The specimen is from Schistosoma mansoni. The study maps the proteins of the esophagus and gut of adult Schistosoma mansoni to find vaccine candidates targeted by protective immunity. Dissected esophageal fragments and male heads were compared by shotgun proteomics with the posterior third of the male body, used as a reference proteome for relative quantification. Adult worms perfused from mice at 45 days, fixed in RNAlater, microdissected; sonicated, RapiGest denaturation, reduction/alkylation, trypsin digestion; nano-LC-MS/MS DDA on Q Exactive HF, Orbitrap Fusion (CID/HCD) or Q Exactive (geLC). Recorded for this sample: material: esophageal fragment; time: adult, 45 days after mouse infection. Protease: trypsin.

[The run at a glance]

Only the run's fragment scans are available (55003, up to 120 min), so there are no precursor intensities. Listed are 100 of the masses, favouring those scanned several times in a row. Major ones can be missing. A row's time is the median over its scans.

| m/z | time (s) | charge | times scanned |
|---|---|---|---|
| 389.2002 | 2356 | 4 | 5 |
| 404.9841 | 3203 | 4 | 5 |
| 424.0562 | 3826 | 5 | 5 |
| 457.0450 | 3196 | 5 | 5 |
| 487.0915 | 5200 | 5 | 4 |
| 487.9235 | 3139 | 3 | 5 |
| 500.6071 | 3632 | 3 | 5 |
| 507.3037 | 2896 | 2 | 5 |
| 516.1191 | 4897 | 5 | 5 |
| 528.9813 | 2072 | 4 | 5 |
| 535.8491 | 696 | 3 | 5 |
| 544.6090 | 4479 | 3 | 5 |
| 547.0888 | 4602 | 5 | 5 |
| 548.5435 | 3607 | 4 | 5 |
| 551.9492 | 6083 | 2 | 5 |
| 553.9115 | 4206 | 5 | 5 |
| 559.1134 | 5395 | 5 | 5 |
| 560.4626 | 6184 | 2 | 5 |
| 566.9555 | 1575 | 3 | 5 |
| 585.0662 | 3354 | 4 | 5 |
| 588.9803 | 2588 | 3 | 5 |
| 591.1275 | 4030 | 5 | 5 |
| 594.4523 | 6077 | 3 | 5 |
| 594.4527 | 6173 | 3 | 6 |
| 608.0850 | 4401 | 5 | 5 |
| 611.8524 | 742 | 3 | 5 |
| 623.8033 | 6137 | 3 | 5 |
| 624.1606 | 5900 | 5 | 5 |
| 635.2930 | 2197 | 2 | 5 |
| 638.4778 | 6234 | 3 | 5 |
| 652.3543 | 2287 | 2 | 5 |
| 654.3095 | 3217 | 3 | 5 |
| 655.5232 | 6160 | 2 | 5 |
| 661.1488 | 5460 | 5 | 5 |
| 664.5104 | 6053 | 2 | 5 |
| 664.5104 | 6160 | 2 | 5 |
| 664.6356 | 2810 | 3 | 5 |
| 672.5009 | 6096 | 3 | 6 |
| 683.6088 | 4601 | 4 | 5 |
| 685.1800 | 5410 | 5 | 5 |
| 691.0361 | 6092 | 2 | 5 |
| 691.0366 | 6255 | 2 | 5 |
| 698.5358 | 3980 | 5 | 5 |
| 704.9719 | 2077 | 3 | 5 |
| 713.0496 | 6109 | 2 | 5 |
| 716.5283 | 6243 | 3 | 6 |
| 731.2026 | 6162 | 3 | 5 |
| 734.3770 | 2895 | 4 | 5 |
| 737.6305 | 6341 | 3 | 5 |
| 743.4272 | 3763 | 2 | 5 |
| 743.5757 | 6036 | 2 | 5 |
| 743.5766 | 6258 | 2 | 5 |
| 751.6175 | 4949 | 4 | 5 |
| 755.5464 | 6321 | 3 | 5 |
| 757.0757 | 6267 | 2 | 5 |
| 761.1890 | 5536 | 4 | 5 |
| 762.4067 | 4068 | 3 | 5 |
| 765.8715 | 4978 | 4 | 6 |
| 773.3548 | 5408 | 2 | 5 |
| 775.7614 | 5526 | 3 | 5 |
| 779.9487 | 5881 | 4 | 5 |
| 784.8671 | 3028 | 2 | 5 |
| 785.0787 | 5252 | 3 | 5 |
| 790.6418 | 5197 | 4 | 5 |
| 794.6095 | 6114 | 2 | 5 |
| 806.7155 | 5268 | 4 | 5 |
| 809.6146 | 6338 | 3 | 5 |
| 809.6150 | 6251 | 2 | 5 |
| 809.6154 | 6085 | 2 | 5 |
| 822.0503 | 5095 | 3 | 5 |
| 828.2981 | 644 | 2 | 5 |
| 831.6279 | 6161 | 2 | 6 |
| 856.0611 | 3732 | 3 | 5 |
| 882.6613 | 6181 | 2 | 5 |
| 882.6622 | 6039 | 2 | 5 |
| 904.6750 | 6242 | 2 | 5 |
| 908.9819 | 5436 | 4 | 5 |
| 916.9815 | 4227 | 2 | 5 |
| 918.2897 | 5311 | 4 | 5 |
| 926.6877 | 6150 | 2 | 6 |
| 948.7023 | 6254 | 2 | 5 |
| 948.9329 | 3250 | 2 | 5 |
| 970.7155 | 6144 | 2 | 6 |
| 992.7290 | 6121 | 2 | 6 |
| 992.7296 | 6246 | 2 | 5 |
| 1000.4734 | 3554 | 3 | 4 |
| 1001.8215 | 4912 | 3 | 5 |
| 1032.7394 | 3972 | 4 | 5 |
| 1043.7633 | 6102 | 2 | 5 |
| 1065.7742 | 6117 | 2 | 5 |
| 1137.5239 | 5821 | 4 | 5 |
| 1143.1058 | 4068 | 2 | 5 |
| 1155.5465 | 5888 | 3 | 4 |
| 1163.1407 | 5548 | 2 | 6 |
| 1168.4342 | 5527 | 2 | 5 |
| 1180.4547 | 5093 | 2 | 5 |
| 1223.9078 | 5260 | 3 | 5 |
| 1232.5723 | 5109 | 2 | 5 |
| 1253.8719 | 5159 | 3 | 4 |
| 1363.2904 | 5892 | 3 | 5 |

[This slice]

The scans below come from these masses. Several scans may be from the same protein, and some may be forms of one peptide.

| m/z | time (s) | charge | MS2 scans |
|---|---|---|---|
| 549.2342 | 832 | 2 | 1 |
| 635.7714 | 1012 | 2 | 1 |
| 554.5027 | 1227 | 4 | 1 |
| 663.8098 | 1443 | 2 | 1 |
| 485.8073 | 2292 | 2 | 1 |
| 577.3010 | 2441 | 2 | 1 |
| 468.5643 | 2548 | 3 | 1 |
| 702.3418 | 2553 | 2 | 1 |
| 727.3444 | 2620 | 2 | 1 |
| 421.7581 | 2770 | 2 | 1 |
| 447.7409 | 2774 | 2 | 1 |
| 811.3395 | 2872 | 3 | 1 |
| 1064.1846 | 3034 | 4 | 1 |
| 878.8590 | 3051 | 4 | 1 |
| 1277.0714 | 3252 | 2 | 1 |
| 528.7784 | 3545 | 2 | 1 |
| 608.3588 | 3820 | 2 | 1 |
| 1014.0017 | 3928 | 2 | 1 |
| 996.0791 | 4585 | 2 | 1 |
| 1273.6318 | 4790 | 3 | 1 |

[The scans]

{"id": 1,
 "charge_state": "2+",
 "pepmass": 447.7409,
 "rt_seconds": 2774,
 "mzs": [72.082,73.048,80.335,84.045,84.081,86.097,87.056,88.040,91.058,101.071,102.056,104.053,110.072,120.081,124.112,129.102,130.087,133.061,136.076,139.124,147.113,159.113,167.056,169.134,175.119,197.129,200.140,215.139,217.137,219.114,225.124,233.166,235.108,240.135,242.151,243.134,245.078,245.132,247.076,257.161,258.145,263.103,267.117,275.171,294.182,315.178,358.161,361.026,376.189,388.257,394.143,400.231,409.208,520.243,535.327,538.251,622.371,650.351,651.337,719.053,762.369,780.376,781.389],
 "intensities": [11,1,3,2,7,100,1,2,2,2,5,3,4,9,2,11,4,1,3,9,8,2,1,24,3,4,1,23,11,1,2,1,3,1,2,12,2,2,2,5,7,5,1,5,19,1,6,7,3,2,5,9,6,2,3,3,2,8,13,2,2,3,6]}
Ions assigned: y1+ 147.11; y2+ 275.17; y3+ 388.26; y4+ 535.33; y5+ 650.35; y6+ 781.39; b2+ 245.13; y1-H2O+ 129.10; y1-NH3+ 130.09; y2-H2O+ 257.16; y2-NH3+ 258.15; a2+ 217.14; internal DF-CO 235.11; internal IQ 242.15; internal MD 247.08; internal DF 263.10; internal DFI 376.19; internal MDF 394.14; imm(Q-NH3) 84.05; imm(K-NH3) 84.08; imm(L/I) 86.10; imm(D) 88.04; imm(Q) 101.07; imm(M) 104.05; imm(F) 120.08
Candidate: LMDFIQK
P(correct): 99%
Source protein: Tetraspanin (A0A3Q0KDF8)

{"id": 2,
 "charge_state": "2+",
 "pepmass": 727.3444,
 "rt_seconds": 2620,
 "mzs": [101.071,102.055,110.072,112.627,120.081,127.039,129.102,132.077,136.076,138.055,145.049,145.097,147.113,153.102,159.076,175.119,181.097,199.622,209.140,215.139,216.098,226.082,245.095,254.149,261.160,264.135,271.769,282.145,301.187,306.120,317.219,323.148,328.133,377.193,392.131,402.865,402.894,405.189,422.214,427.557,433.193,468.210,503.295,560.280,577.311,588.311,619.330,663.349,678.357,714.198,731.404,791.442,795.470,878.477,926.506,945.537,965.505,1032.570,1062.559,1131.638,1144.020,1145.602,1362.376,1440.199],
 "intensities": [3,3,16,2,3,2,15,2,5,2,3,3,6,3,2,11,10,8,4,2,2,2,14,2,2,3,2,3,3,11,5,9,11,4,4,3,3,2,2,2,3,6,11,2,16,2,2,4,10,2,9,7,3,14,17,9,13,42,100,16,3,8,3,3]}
Ions assigned: y1+ 175.12; y5+ 577.31; y6+ 678.36; y7+ 791.44; y8+ 878.48; y9+ 965.51; y10+ 1062.56; b2+ 245.10; b3+ 392.13; y5-NH3+ 560.28; y11-CH4SO+ 1145.60; b2-CH4SO+ 181.10; b3-CH4SO+ 328.13; imm(F) 120.08
Candidate: M(+15.99)PM(+15.99)PSSLTPFSAR
P(correct): 99%
Source protein: Integrin beta (beta-Int1, E7BBC0)

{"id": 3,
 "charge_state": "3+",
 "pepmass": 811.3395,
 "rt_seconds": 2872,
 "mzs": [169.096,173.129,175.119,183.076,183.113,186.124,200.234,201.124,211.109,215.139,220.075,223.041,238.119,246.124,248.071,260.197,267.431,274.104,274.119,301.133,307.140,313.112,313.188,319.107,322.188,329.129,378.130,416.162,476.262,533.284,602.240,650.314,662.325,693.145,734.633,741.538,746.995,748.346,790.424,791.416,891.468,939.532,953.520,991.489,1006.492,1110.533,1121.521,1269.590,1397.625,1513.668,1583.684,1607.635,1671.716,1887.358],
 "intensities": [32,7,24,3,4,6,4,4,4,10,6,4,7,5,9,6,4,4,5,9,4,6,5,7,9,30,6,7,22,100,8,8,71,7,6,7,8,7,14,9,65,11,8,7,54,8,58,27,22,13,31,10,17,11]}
Ions assigned: y1+ 175.12; y2+ 322.19; y4+ 476.26; y5+ 533.28; y6+ 662.33; y7+ 790.42; y8+ 891.47; y9+ 1006.49; y10+ 1121.52; y12+ 1397.63; y14+ 1583.68; b2+ 169.10; b3+ 329.13; b4+ 416.16; b5+ 602.24; a3+ 301.13; internal C(+57.02)S-CO 220.08; internal SW-CO 246.12; internal C(+57.02)S 248.07; internal SAD 274.10; internal SW 274.12; internal AC(+57.02)S 319.11; internal FDD 378.13
Candidate: PAC(+57.02)SWC(+57.02)SADEFDDTKEGPGFR
P(correct): 99%
Source protein: Integrin beta (beta-Int1, E7BBC0)

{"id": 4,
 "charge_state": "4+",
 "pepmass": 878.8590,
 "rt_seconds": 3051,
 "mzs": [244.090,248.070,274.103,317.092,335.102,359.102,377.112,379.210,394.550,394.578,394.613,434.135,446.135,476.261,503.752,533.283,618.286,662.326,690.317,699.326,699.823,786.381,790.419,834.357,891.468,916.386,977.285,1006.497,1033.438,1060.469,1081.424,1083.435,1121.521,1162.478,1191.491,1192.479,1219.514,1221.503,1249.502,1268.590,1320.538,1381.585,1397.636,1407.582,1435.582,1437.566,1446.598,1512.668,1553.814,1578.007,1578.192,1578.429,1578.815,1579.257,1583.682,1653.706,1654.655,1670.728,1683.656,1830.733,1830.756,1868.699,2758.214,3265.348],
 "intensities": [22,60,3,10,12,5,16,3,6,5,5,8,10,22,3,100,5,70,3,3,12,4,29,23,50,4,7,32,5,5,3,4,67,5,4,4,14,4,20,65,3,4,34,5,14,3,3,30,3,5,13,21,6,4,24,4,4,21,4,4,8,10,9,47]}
Compared with scan 3, the neutral mass is about 1080.41 Da heavier. Shared peaks include that scan's y5+, y6+, y7+, y8+, y9+, y10+, y12+ and y14+. Moved by the same mass: that scan's b2+ to 1249.50 (b11+ here).
Ions assigned: y3+ 379.21; y4+ 476.26; y5+ 533.28; y6+ 662.33; y7+ 790.42; y8+ 891.47; y9+ 1006.50; y9++ 503.75; y10+ 1121.52; y11+ 1268.59; y12+ 1397.64; y12++ 699.33; y13+ 1512.67; y14+ 1583.68; y15+ 1670.73; y16+ 1830.76; y24+ 2758.21; y28+ 3265.35; b2+ 248.07; b3+ 335.10; b9+ 1081.42; b11+ 1249.50; y12-H2O++ 690.32; y15-NH3+ 1653.71; b3-H2O+ 317.09; b4-H2O+ 446.14; internal SAD 274.10; internal C(+57.02)SE-H2O 359.10; internal C(+57.02)SE 377.11; internal C(+57.02)SAD 434.14
Candidate: SC(+57.02)SEC(+57.02)MGIRPAC(+57.02)SWC(+57.02)SADEFDDTKEGPGFR
P(correct): 99%
Source protein: Integrin beta (beta-Int1, E7BBC0)

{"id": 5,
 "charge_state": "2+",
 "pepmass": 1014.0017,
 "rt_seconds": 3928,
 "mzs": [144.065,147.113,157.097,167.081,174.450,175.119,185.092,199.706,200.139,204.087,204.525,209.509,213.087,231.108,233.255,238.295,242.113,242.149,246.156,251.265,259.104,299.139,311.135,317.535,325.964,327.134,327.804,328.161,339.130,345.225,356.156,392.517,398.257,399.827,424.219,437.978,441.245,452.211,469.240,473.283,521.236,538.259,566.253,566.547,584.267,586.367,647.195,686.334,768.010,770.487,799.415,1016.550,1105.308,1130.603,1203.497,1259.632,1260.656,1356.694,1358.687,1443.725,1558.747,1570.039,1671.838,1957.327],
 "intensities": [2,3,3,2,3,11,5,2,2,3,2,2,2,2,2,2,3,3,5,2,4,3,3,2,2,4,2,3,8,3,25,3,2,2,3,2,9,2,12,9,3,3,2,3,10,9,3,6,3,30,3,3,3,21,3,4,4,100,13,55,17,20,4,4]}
Ions assigned: y1+ 175.12; y2+ 246.16; y3+ 345.23; y4+ 473.28; y5+ 586.37; y7+ 770.49; y9+ 1016.55; y11+ 1130.60; y12+ 1259.63; y13+ 1356.69; y14+ 1443.73; y15+ 1558.75; y16+ 1671.84; b2+ 185.09; b3+ 242.11; b4+ 356.16; b5+ 469.24; b6+ 584.27; b2-H2O+ 167.08; b4-NH3+ 339.13; b5-NH3+ 452.21; b6-H2O+ 566.25; a2+ 157.10; a4+ 328.16; a5+ 441.25; internal LQ 242.15; internal SGN 259.10
Candidate: PSGNLDSPEGGMDALLQVAR
P(correct): 99%
Source protein: Integrin beta (beta-Int1, E7BBC0)

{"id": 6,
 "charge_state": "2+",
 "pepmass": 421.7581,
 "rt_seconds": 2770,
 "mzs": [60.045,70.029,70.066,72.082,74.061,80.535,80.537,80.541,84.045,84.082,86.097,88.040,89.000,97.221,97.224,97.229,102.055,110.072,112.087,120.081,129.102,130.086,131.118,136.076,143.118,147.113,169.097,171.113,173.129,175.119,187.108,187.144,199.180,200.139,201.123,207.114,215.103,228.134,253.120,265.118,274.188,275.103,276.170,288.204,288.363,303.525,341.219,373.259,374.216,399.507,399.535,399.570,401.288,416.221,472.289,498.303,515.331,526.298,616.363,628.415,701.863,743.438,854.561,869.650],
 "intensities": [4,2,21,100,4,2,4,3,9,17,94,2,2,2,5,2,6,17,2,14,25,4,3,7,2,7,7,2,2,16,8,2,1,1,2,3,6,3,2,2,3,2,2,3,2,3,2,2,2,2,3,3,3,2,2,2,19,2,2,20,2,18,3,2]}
Ions assigned: y1+ 175.12; y2+ 288.20; y3+ 401.29; y4+ 515.33; y5+ 628.42; y6+ 743.44; b2+ 215.10; y4-NH3+ 498.30; a2+ 187.11; internal LN-CO 200.14; internal LN 228.13; internal LNI 341.22; imm(V) 72.08; imm(L/I) 86.10; imm(D) 88.04; imm(R-NH3) 112.09
Candidate: VDLNIIR
P(correct): 99%
Source protein: Integrin beta (beta-Int1, E7BBC0)

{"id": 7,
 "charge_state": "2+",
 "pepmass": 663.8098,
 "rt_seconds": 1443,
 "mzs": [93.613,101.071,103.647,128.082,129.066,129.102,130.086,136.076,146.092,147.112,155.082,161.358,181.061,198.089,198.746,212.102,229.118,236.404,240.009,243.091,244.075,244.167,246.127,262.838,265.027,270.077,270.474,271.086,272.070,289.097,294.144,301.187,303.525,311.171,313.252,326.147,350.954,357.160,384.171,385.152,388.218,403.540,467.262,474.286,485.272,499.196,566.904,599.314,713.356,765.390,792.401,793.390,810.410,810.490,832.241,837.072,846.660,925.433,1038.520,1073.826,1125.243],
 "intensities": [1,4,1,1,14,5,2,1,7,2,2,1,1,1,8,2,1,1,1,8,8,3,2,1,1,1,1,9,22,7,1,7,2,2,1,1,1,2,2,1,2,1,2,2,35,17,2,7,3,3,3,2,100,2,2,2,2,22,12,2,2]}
Ions assigned: y1+ 147.11; y2+ 244.17; y3+ 301.19; y4+ 388.22; y5+ 485.27; y6+ 599.31; y7+ 713.36; y8+ 810.41; y9+ 925.43; y10+ 1038.52; b2+ 289.10; y1-H2O+ 129.10; y1-NH3+ 130.09; y5-H2O+ 467.26; y8-H2O+ 792.40; y8-NH3+ 793.39; b2-H2O+ 271.09; b2-NH3+ 272.07; b3-H2O+ 384.17; b3-NH3+ 385.15; b4-H2O+ 499.20; a1+ 101.07; internal GP 155.08; internal PN 212.10; internal ID 229.12; internal PNN 326.15
Candidate: QC(+57.02)IDPNNPSGPK
P(correct): 99%
Source protein: Integrin beta (beta-Int1, E7BBC0)

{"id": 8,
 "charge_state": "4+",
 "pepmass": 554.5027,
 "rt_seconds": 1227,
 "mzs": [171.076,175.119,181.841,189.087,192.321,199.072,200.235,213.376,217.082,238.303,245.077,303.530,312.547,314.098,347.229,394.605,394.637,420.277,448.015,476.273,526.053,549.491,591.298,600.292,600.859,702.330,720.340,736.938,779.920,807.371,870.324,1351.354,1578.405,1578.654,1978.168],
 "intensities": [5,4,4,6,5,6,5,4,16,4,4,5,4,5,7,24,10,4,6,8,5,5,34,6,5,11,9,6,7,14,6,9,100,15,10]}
Ions assigned: y3+ 347.23; y4+ 476.27; y5+ 591.30; y6+ 720.34; y7+ 807.37; b5+ 600.29; y6-H2O+ 702.33
Candidate: LKNDEM(+15.99)TKTDSESEDESLK
P(correct): 90%
Source protein: Integrin beta (beta-Int1, E7BBC0)

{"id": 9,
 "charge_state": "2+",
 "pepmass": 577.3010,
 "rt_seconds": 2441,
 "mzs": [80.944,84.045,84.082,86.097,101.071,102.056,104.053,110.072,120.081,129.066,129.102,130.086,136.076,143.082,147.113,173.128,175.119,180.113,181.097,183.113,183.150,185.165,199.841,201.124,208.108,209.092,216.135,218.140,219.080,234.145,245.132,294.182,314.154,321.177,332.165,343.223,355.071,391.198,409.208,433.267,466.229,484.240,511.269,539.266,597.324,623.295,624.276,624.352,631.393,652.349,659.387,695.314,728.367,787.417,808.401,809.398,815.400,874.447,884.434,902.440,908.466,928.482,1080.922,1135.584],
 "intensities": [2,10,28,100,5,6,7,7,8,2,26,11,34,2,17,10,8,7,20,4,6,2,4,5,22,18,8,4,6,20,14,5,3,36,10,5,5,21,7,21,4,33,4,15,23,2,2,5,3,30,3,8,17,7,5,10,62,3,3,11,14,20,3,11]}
Ions assigned: y1+ 147.11; y2+ 234.15; y3+ 321.18; y4+ 484.24; y5+ 597.32; y6+ 728.37; y7+ 815.40; y8+ 928.48; y1-H2O+ 129.10; y1-NH3+ 130.09; y2-H2O+ 216.14; y4-H2O+ 466.23; b2-H2O+ 208.11; b2-NH3+ 209.09; b4-NH3+ 409.21; b5-H2O+ 539.27; b6-H2O+ 652.35; b8-H2O+ 902.44; a1+ 101.07; internal IS-CO 173.13; internal IS-H2O 183.11; internal IS 201.12; internal SM 219.08; internal MI 245.13; internal ISM-H2O 314.15; internal ISM 332.17; imm(Q-NH3) 84.05; imm(K-NH3) 84.08; imm(L/I) 86.10; imm(M) 104.05; imm(Y) 136.08
Candidate: QPISMIYSSK
P(correct): 99%
Source protein: Integrin beta (beta-Int1, E7BBC0)

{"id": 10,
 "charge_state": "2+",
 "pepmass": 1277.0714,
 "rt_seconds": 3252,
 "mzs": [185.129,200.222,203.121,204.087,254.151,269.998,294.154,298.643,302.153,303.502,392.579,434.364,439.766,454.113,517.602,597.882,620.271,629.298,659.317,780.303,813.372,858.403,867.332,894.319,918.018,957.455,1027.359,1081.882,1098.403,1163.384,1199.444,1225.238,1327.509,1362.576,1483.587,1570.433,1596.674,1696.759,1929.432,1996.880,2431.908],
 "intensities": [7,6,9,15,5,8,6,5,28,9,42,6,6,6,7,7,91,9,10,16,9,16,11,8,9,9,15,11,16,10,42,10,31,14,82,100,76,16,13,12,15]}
Ions assigned: y5+ 620.27; y6+ 780.30; y7+ 867.33; y8+ 1027.36; y9+ 1098.40; y10+ 1199.44; y11+ 1327.51; y13+ 1483.59; y14+ 1596.67; b3+ 302.15; b8+ 858.40; a2+ 203.12; internal AL 185.13
Candidate: MVALEDQAVLGVQTAC(+57.02)SC(+57.02)PSC(+57.02)EK
P(correct): 99%
Source protein: Integrin beta (beta-Int1, E7BBC0)

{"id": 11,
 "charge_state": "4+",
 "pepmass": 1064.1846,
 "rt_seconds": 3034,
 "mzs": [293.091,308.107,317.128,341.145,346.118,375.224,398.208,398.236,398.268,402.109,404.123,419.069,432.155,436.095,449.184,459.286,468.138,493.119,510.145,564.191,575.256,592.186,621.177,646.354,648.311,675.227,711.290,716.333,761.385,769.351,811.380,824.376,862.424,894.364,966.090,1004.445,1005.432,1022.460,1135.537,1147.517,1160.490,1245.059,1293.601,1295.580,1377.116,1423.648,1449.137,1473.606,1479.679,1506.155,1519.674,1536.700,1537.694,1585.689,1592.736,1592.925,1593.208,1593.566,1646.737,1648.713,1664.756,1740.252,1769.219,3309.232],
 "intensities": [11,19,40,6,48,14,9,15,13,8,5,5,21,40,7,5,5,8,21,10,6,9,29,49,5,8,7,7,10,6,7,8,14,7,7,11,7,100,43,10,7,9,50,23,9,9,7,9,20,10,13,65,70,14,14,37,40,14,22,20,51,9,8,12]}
Ions assigned: y3+ 375.22; y5+ 646.35; y6+ 761.39; y7+ 862.42; y8+ 1022.46; y9+ 1135.54; y11+ 1293.60; y13+ 1479.68; y14+ 1536.70; y15+ 1664.76; y20++ 1147.52; y26+++ 966.09; y28++ 1585.69; b3+ 317.13; b4+ 432.16; b5+ 592.19; y8-H2O+ 1004.45; y8-NH3+ 1005.43; y14-NH3+ 1519.67; y15-H2O+ 1646.74; y15-NH3++ 824.38; a5+ 564.19; internal C(+57.02)F 308.11; internal C(+57.02)GQ 346.12; internal C(+57.02)NE 404.12; internal C(+57.02)DC(+57.02) 436.10; internal C(+57.02)FC(+57.02) 468.14; internal C(+57.02)DC(+57.02)G 493.12; y14+ 13C 1537.69
Candidate: GVC(+57.02)DC(+57.02)GQC(+57.02)FC(+57.02)NSGYTGHLC(+57.02)NEIQGGESALC(+57.02)TDRDVEK
P(correct): 90%
Source protein: Integrin beta (beta-Int1, E7BBC0)

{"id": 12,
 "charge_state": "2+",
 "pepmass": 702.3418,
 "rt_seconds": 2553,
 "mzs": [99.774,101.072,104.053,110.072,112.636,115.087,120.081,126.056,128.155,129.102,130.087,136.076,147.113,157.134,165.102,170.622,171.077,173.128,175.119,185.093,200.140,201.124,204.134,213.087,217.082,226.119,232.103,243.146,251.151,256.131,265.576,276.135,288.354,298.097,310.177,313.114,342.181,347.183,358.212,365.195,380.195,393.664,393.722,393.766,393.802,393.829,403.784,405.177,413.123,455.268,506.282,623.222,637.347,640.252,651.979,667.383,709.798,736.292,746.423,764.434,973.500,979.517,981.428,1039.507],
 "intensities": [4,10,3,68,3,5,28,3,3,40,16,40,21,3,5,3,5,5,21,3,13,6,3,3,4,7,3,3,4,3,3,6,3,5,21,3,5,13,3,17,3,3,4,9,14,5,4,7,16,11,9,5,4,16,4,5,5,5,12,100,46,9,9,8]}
Ions assigned: y1+ 147.11; y2+ 310.18; y5+ 667.38; y6+ 764.43; b3+ 365.20; b5+ 640.25; b8+ 981.43; y1-H2O+ 129.10; y1-NH3+ 130.09; b3-H2O+ 347.18; b5-NH3+ 623.22; a2+ 200.14; internal DP-CO 185.09; internal DP 213.09; internal LH 251.15; internal HC(+57.02) 298.10; internal PPF 342.18; internal PFL 358.21; internal HC(+57.02)D 413.12; internal PPFL 455.27; imm(H) 110.07; imm(F) 120.08; imm(Y) 136.08
Candidate: NLHC(+57.02)DPPFLYK
P(correct): 99%
Source protein: Integrin beta (beta-Int1, E7BBC0)

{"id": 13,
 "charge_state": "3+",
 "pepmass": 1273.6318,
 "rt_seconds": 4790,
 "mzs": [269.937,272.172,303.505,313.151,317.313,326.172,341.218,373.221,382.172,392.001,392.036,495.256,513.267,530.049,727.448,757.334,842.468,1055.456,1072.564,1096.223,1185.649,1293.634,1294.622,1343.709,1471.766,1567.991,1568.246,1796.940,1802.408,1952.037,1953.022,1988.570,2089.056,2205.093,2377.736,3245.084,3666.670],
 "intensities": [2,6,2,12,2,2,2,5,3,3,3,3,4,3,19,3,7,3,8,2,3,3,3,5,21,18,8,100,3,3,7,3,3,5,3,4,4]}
Ions assigned: y2+ 272.17; y3+ 373.22; y6+ 727.45; y7+ 842.47; y9+ 1072.56; y10+ 1185.65; y12+ 1343.71; y13+ 1471.77; y16+ 1796.94; y18+ 1953.02; y20+ 2205.09; b10-H2O+ 1055.46; internal PQS 313.15; internal PLD 326.17; internal PQSSI 513.27
Candidate: GC(+57.02)PQSSIEDVESVLLDHGVPLDQASLTEDIQLTPR
P(correct): 90%
Source protein: Integrin beta (beta-Int1, E7BBC0)

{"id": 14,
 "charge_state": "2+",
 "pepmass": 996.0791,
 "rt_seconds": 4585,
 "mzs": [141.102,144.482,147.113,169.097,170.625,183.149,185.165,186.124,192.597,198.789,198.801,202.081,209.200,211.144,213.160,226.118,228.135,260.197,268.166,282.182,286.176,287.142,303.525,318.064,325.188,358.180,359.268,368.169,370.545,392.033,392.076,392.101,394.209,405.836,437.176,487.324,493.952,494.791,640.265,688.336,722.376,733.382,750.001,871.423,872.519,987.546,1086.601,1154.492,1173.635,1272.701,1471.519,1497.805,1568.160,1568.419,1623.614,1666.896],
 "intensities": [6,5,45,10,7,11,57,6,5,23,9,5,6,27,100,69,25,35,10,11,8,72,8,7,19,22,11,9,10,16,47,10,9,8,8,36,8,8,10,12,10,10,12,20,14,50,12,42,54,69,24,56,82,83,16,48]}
Ions assigned: y1+ 147.11; y2+ 260.20; y4+ 487.32; y9+ 1086.60; y10+ 1173.64; y11+ 1272.70; y13+ 1497.81; b2+ 213.16; a2+ 185.17; internal LPA 282.18; internal PQV 325.19; internal PAPQ 394.21
Candidate: LVLPAPQVSDLELENLIK
P(correct): 90%
Source protein: Cell division control protein, putative (A0A3Q0KLK0)

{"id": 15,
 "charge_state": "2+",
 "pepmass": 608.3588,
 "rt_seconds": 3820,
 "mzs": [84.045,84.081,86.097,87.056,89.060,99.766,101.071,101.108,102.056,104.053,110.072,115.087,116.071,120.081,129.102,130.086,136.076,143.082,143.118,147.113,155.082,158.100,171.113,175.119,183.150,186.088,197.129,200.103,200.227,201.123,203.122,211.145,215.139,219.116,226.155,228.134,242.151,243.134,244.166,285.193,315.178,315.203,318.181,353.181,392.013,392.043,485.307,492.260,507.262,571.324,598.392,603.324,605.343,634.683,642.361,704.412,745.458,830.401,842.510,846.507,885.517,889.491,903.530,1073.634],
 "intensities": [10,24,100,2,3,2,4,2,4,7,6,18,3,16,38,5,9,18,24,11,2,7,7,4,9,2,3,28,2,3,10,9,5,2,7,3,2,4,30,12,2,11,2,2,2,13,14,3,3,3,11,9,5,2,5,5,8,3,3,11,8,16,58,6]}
Ions assigned: y1+ 147.11; y2+ 244.17; y3+ 315.20; y5+ 485.31; y6+ 598.39; y7+ 745.46; y8+ 846.51; y9+ 903.53; y11+ 1073.63; b2+ 143.08; b3+ 200.10; y1-H2O+ 129.10; y1-NH3+ 130.09; y2-H2O+ 226.16; y9-H2O+ 885.52; a2+ 115.09; internal GL-CO 143.12; internal GL 171.11; internal GLG 228.13; internal AGL 242.15; internal FLG 318.18; imm(K-NH3) 84.08; imm(L/I) 86.10; imm(K) 101.11; imm(F) 120.08
Candidate: AAGLGTFLGLAPK
P(correct): 99%
Source protein: Cell division control protein, putative (A0A3Q0KLK0)
Probable second peptide in the scan: VDIGQVIMSVR [z=2] - y1+ 175.12; y4+ 492.26; y5+ 605.34; y6+ 704.41; y8+ 889.49

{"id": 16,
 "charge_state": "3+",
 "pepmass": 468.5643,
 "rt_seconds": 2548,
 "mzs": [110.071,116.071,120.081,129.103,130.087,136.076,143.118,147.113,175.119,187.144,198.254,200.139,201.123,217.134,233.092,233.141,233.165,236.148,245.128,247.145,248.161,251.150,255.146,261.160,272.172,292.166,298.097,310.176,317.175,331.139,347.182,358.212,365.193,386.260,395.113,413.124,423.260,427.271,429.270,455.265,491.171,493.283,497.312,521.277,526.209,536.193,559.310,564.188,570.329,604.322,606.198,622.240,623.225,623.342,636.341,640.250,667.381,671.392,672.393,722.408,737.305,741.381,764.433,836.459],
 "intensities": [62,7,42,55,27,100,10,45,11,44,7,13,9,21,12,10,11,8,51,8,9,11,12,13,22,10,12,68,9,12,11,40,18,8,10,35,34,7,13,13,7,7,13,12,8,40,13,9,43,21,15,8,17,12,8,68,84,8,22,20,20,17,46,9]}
The same neutral mass as scan 12, in a different charge state and at about the same time. Shared peaks include that scan's b3+, b5+, y1+, y2+, y5+ and y6+.
Ions assigned: y1+ 147.11; y2+ 310.18; y3+ 423.26; y4+ 570.33; y5+ 667.38; y6+ 764.43; b3+ 365.19; b5+ 640.25; b6+ 737.31; y1-H2O+ 129.10; y1-NH3+ 130.09; y2-H2O+ 292.17; b3-H2O+ 347.18; b5-H2O+ 622.24; b5-NH3+ 623.23; a2+ 200.14; internal PF-CO 217.13; internal FL-CO 233.17; internal PF 245.13; internal LH 251.15; internal FL 261.16; internal HC(+57.02) 298.10; internal PFL 358.21; internal HC(+57.02)D 413.12; internal PPFL 455.27; internal PFLY 521.28; internal LHC(+57.02)D 526.21; imm(H) 110.07; imm(F) 120.08; imm(Y) 136.08
Candidate: NLHC(+57.02)DPPFLYK
P(correct): 99%
Source protein: Integrin beta (beta-Int1, E7BBC0)

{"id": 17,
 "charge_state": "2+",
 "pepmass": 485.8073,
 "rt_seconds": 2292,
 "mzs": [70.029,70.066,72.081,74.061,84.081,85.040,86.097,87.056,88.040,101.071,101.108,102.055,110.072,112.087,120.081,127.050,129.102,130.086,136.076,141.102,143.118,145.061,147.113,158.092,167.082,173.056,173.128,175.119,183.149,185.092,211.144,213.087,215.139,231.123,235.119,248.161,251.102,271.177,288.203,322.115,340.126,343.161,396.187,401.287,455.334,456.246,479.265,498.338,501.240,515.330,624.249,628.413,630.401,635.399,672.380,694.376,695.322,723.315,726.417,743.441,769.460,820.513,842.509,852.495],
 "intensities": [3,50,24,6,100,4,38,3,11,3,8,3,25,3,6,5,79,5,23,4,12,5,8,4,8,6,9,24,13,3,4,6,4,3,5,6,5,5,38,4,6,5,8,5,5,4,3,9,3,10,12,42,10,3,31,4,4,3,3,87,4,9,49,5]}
Compared with scan 6, this peptide measures about 128.10 Da heavier. The peaks in common include scan 6's y1+, y2+, y3+, y4+, y5+ and y6+.
Ions assigned: y1+ 175.12; y2+ 288.20; y3+ 401.29; y4+ 515.33; y5+ 628.41; y6+ 743.44; y7+ 842.51; y1-NH3+ 158.09; y2-NH3+ 271.18; y6-NH3+ 726.42; b2-NH3+ 211.14; a1+ 101.11; internal DLN 343.16; internal DLNI 456.25; imm(V) 72.08; imm(K-NH3) 84.08; imm(L/I) 86.10; imm(N) 87.06; imm(D) 88.04; imm(R-NH3) 112.09
Candidate: KVDLNIIR
P(correct): 99%
Source protein: Integrin beta (beta-Int1, E7BBC0)

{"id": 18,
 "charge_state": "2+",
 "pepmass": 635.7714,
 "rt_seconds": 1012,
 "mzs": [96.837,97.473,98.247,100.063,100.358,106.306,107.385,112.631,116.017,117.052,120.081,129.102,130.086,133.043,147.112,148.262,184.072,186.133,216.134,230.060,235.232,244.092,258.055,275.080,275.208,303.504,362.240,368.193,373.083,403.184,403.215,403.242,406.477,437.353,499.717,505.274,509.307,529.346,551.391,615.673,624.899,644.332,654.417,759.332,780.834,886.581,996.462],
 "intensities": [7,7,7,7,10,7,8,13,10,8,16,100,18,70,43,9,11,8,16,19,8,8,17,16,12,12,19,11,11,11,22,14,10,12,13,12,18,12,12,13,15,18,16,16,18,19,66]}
Ions assigned: y1+ 147.11; y2+ 275.21; y3+ 362.24; y4+ 509.31; y8+ 996.46; b2+ 275.08; y1-H2O+ 129.10; y1-NH3+ 130.09; b2-NH3+ 258.06; b3-NH3+ 373.08; a1+ 133.04; imm(F) 120.08
Candidate: C(+57.02)NDENEFSKK
P(correct): 99%
Source protein: Integrin beta (beta-Int1, E7BBC0)

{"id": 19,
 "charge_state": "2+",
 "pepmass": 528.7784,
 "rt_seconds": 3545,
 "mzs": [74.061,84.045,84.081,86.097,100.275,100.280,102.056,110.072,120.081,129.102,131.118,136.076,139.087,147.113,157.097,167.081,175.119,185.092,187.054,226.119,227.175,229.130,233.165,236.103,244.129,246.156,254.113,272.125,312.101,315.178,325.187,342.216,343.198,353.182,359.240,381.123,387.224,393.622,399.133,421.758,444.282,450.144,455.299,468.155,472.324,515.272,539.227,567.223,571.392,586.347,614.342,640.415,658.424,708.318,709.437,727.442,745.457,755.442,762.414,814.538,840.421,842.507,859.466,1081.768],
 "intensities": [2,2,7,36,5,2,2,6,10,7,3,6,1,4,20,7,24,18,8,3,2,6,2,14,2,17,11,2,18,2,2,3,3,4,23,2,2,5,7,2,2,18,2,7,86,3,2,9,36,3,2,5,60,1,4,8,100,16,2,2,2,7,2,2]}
Ions assigned: y1+ 175.12; y2+ 246.16; y3+ 359.24; y4+ 472.32; y5+ 571.39; y6+ 658.42; y7+ 745.46; y8+ 842.51; y8++ 421.76; b3+ 312.10; b4+ 399.13; y2-NH3+ 229.13; y3-NH3+ 342.22; y4-NH3+ 455.30; y6-H2O+ 640.42; y7-H2O+ 727.44; b4-H2O+ 381.12; b5-H2O+ 468.16; b6-H2O+ 567.22; a2+ 187.05; internal PS-CO 157.10; internal PS-H2O 167.08; internal PS 185.09; internal LL 227.18; internal PSS-H2O 254.11; internal PSS 272.13; internal SSVL 387.22; imm(L/I) 86.10
Candidate: C(+39.99)APSSVLLAR
P(correct): 75%
Close rivals: another sequence or form (25%)
Source protein: Integrin beta (beta-Int1, E7BBC0), if the peptide is right

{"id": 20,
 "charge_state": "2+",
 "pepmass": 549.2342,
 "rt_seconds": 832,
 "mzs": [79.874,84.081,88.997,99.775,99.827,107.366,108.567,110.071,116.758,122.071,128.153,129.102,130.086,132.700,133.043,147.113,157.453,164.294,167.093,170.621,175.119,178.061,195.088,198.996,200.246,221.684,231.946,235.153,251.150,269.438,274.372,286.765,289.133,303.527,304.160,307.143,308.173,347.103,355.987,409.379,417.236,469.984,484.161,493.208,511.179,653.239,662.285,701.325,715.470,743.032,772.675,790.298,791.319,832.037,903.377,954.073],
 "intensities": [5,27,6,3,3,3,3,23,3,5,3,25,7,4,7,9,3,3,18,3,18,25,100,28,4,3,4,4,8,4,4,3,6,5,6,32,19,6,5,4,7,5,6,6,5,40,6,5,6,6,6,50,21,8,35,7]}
Ions assigned: y1+ 147.11; y2+ 307.14; y4+ 493.21; y5+ 653.24; y6+ 790.30; y7+ 903.38; b2+ 195.09; b3+ 308.17; b6+ 662.29; b7+ 791.32; y1-H2O+ 129.10; y1-NH3+ 130.09; y2-H2O+ 289.13; a2+ 167.09; internal HL 251.15; internal C(+57.02)GE 347.10; internal HC(+57.02)GE 484.16; imm(K-NH3) 84.08; imm(H) 110.07; imm(C(cam)) 133.04
Candidate: GHLHC(+57.02)GEC(+57.02)K
P(correct): 99%
Source protein: Integrin beta (beta-Int1, E7BBC0)

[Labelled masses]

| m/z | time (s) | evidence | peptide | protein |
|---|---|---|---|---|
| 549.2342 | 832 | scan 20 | GHLHC(+57.02)GEC(+57.02)K | beta-Int1 |
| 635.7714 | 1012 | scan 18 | C(+57.02)NDENEFSKK | beta-Int1 |
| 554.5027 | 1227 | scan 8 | LKNDEM(+15.99)TKTDSESEDESLK | beta-Int1 |
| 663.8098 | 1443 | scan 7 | QC(+57.02)IDPNNPSGPK | beta-Int1 |
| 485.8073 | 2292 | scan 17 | KVDLNIIR | beta-Int1 |
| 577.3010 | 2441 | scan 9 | QPISMIYSSK | beta-Int1 |
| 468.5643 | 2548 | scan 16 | NLHC(+57.02)DPPFLYK | beta-Int1 |
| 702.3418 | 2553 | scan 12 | NLHC(+57.02)DPPFLYK | beta-Int1 |
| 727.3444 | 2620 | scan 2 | M(+15.99)PM(+15.99)PSSLTPFSAR | beta-Int1 |
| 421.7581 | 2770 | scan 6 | VDLNIIR | beta-Int1 |
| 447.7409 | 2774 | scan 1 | LMDFIQK | Tetraspanin (A0A3Q0KDF8) |
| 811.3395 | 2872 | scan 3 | PAC(+57.02)SWC(+57.02)SADEFDDTKEGPGFR | beta-Int1 |
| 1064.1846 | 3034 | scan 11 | GVC(+57.02)DC(+57.02)GQC(+57.02)FC(+57.02)NSGYTGHLC(+57.02)NEIQGGESALC(+57.02)TDRDVEK | beta-Int1 |
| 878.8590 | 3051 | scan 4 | SC(+57.02)SEC(+57.02)MGIRPAC(+57.02)SWC(+57.02)SADEFDDTKEGPGFR | beta-Int1 |
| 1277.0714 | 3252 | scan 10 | MVALEDQAVLGVQTAC(+57.02)SC(+57.02)PSC(+57.02)EK | beta-Int1 |
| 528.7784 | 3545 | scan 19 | C(+39.99)APSSVLLAR (uncertain) | beta-Int1, if the peptide is right |
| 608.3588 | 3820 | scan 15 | AAGLGTFLGLAPK | Cell division control protein, putative (A0A3Q0KLK0) |
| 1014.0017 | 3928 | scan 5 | PSGNLDSPEGGMDALLQVAR | beta-Int1 |
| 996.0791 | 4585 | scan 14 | LVLPAPQVSDLELENLIK | Cell division control protein, putative (A0A3Q0KLK0) |
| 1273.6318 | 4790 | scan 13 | GC(+57.02)PQSSIEDVESVLLDHGVPLDQASLTEDIQLTPR | beta-Int1 |

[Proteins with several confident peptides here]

- Scans 2, 3, 4, 5, 6, 7, 8, 9, 10, 11, 12, 13, 16, 17, 18 and 20: 15 peptides of Integrin beta (beta-Int1, E7BBC0). These scans cover residues 36-65, 76-110, 207-217, 238-257, 410-419, 453-488, 493-501, 611-622, 627-663, 682-700, 705-714 and 777-784 of its 865 residues. Scan 19 may belong here too.
- Scans 14 and 15: 2 peptides of Cell division control protein, putative (A0A3Q0KLK0). These scans cover residues 169-181 and 274-291 of its 1010 residues.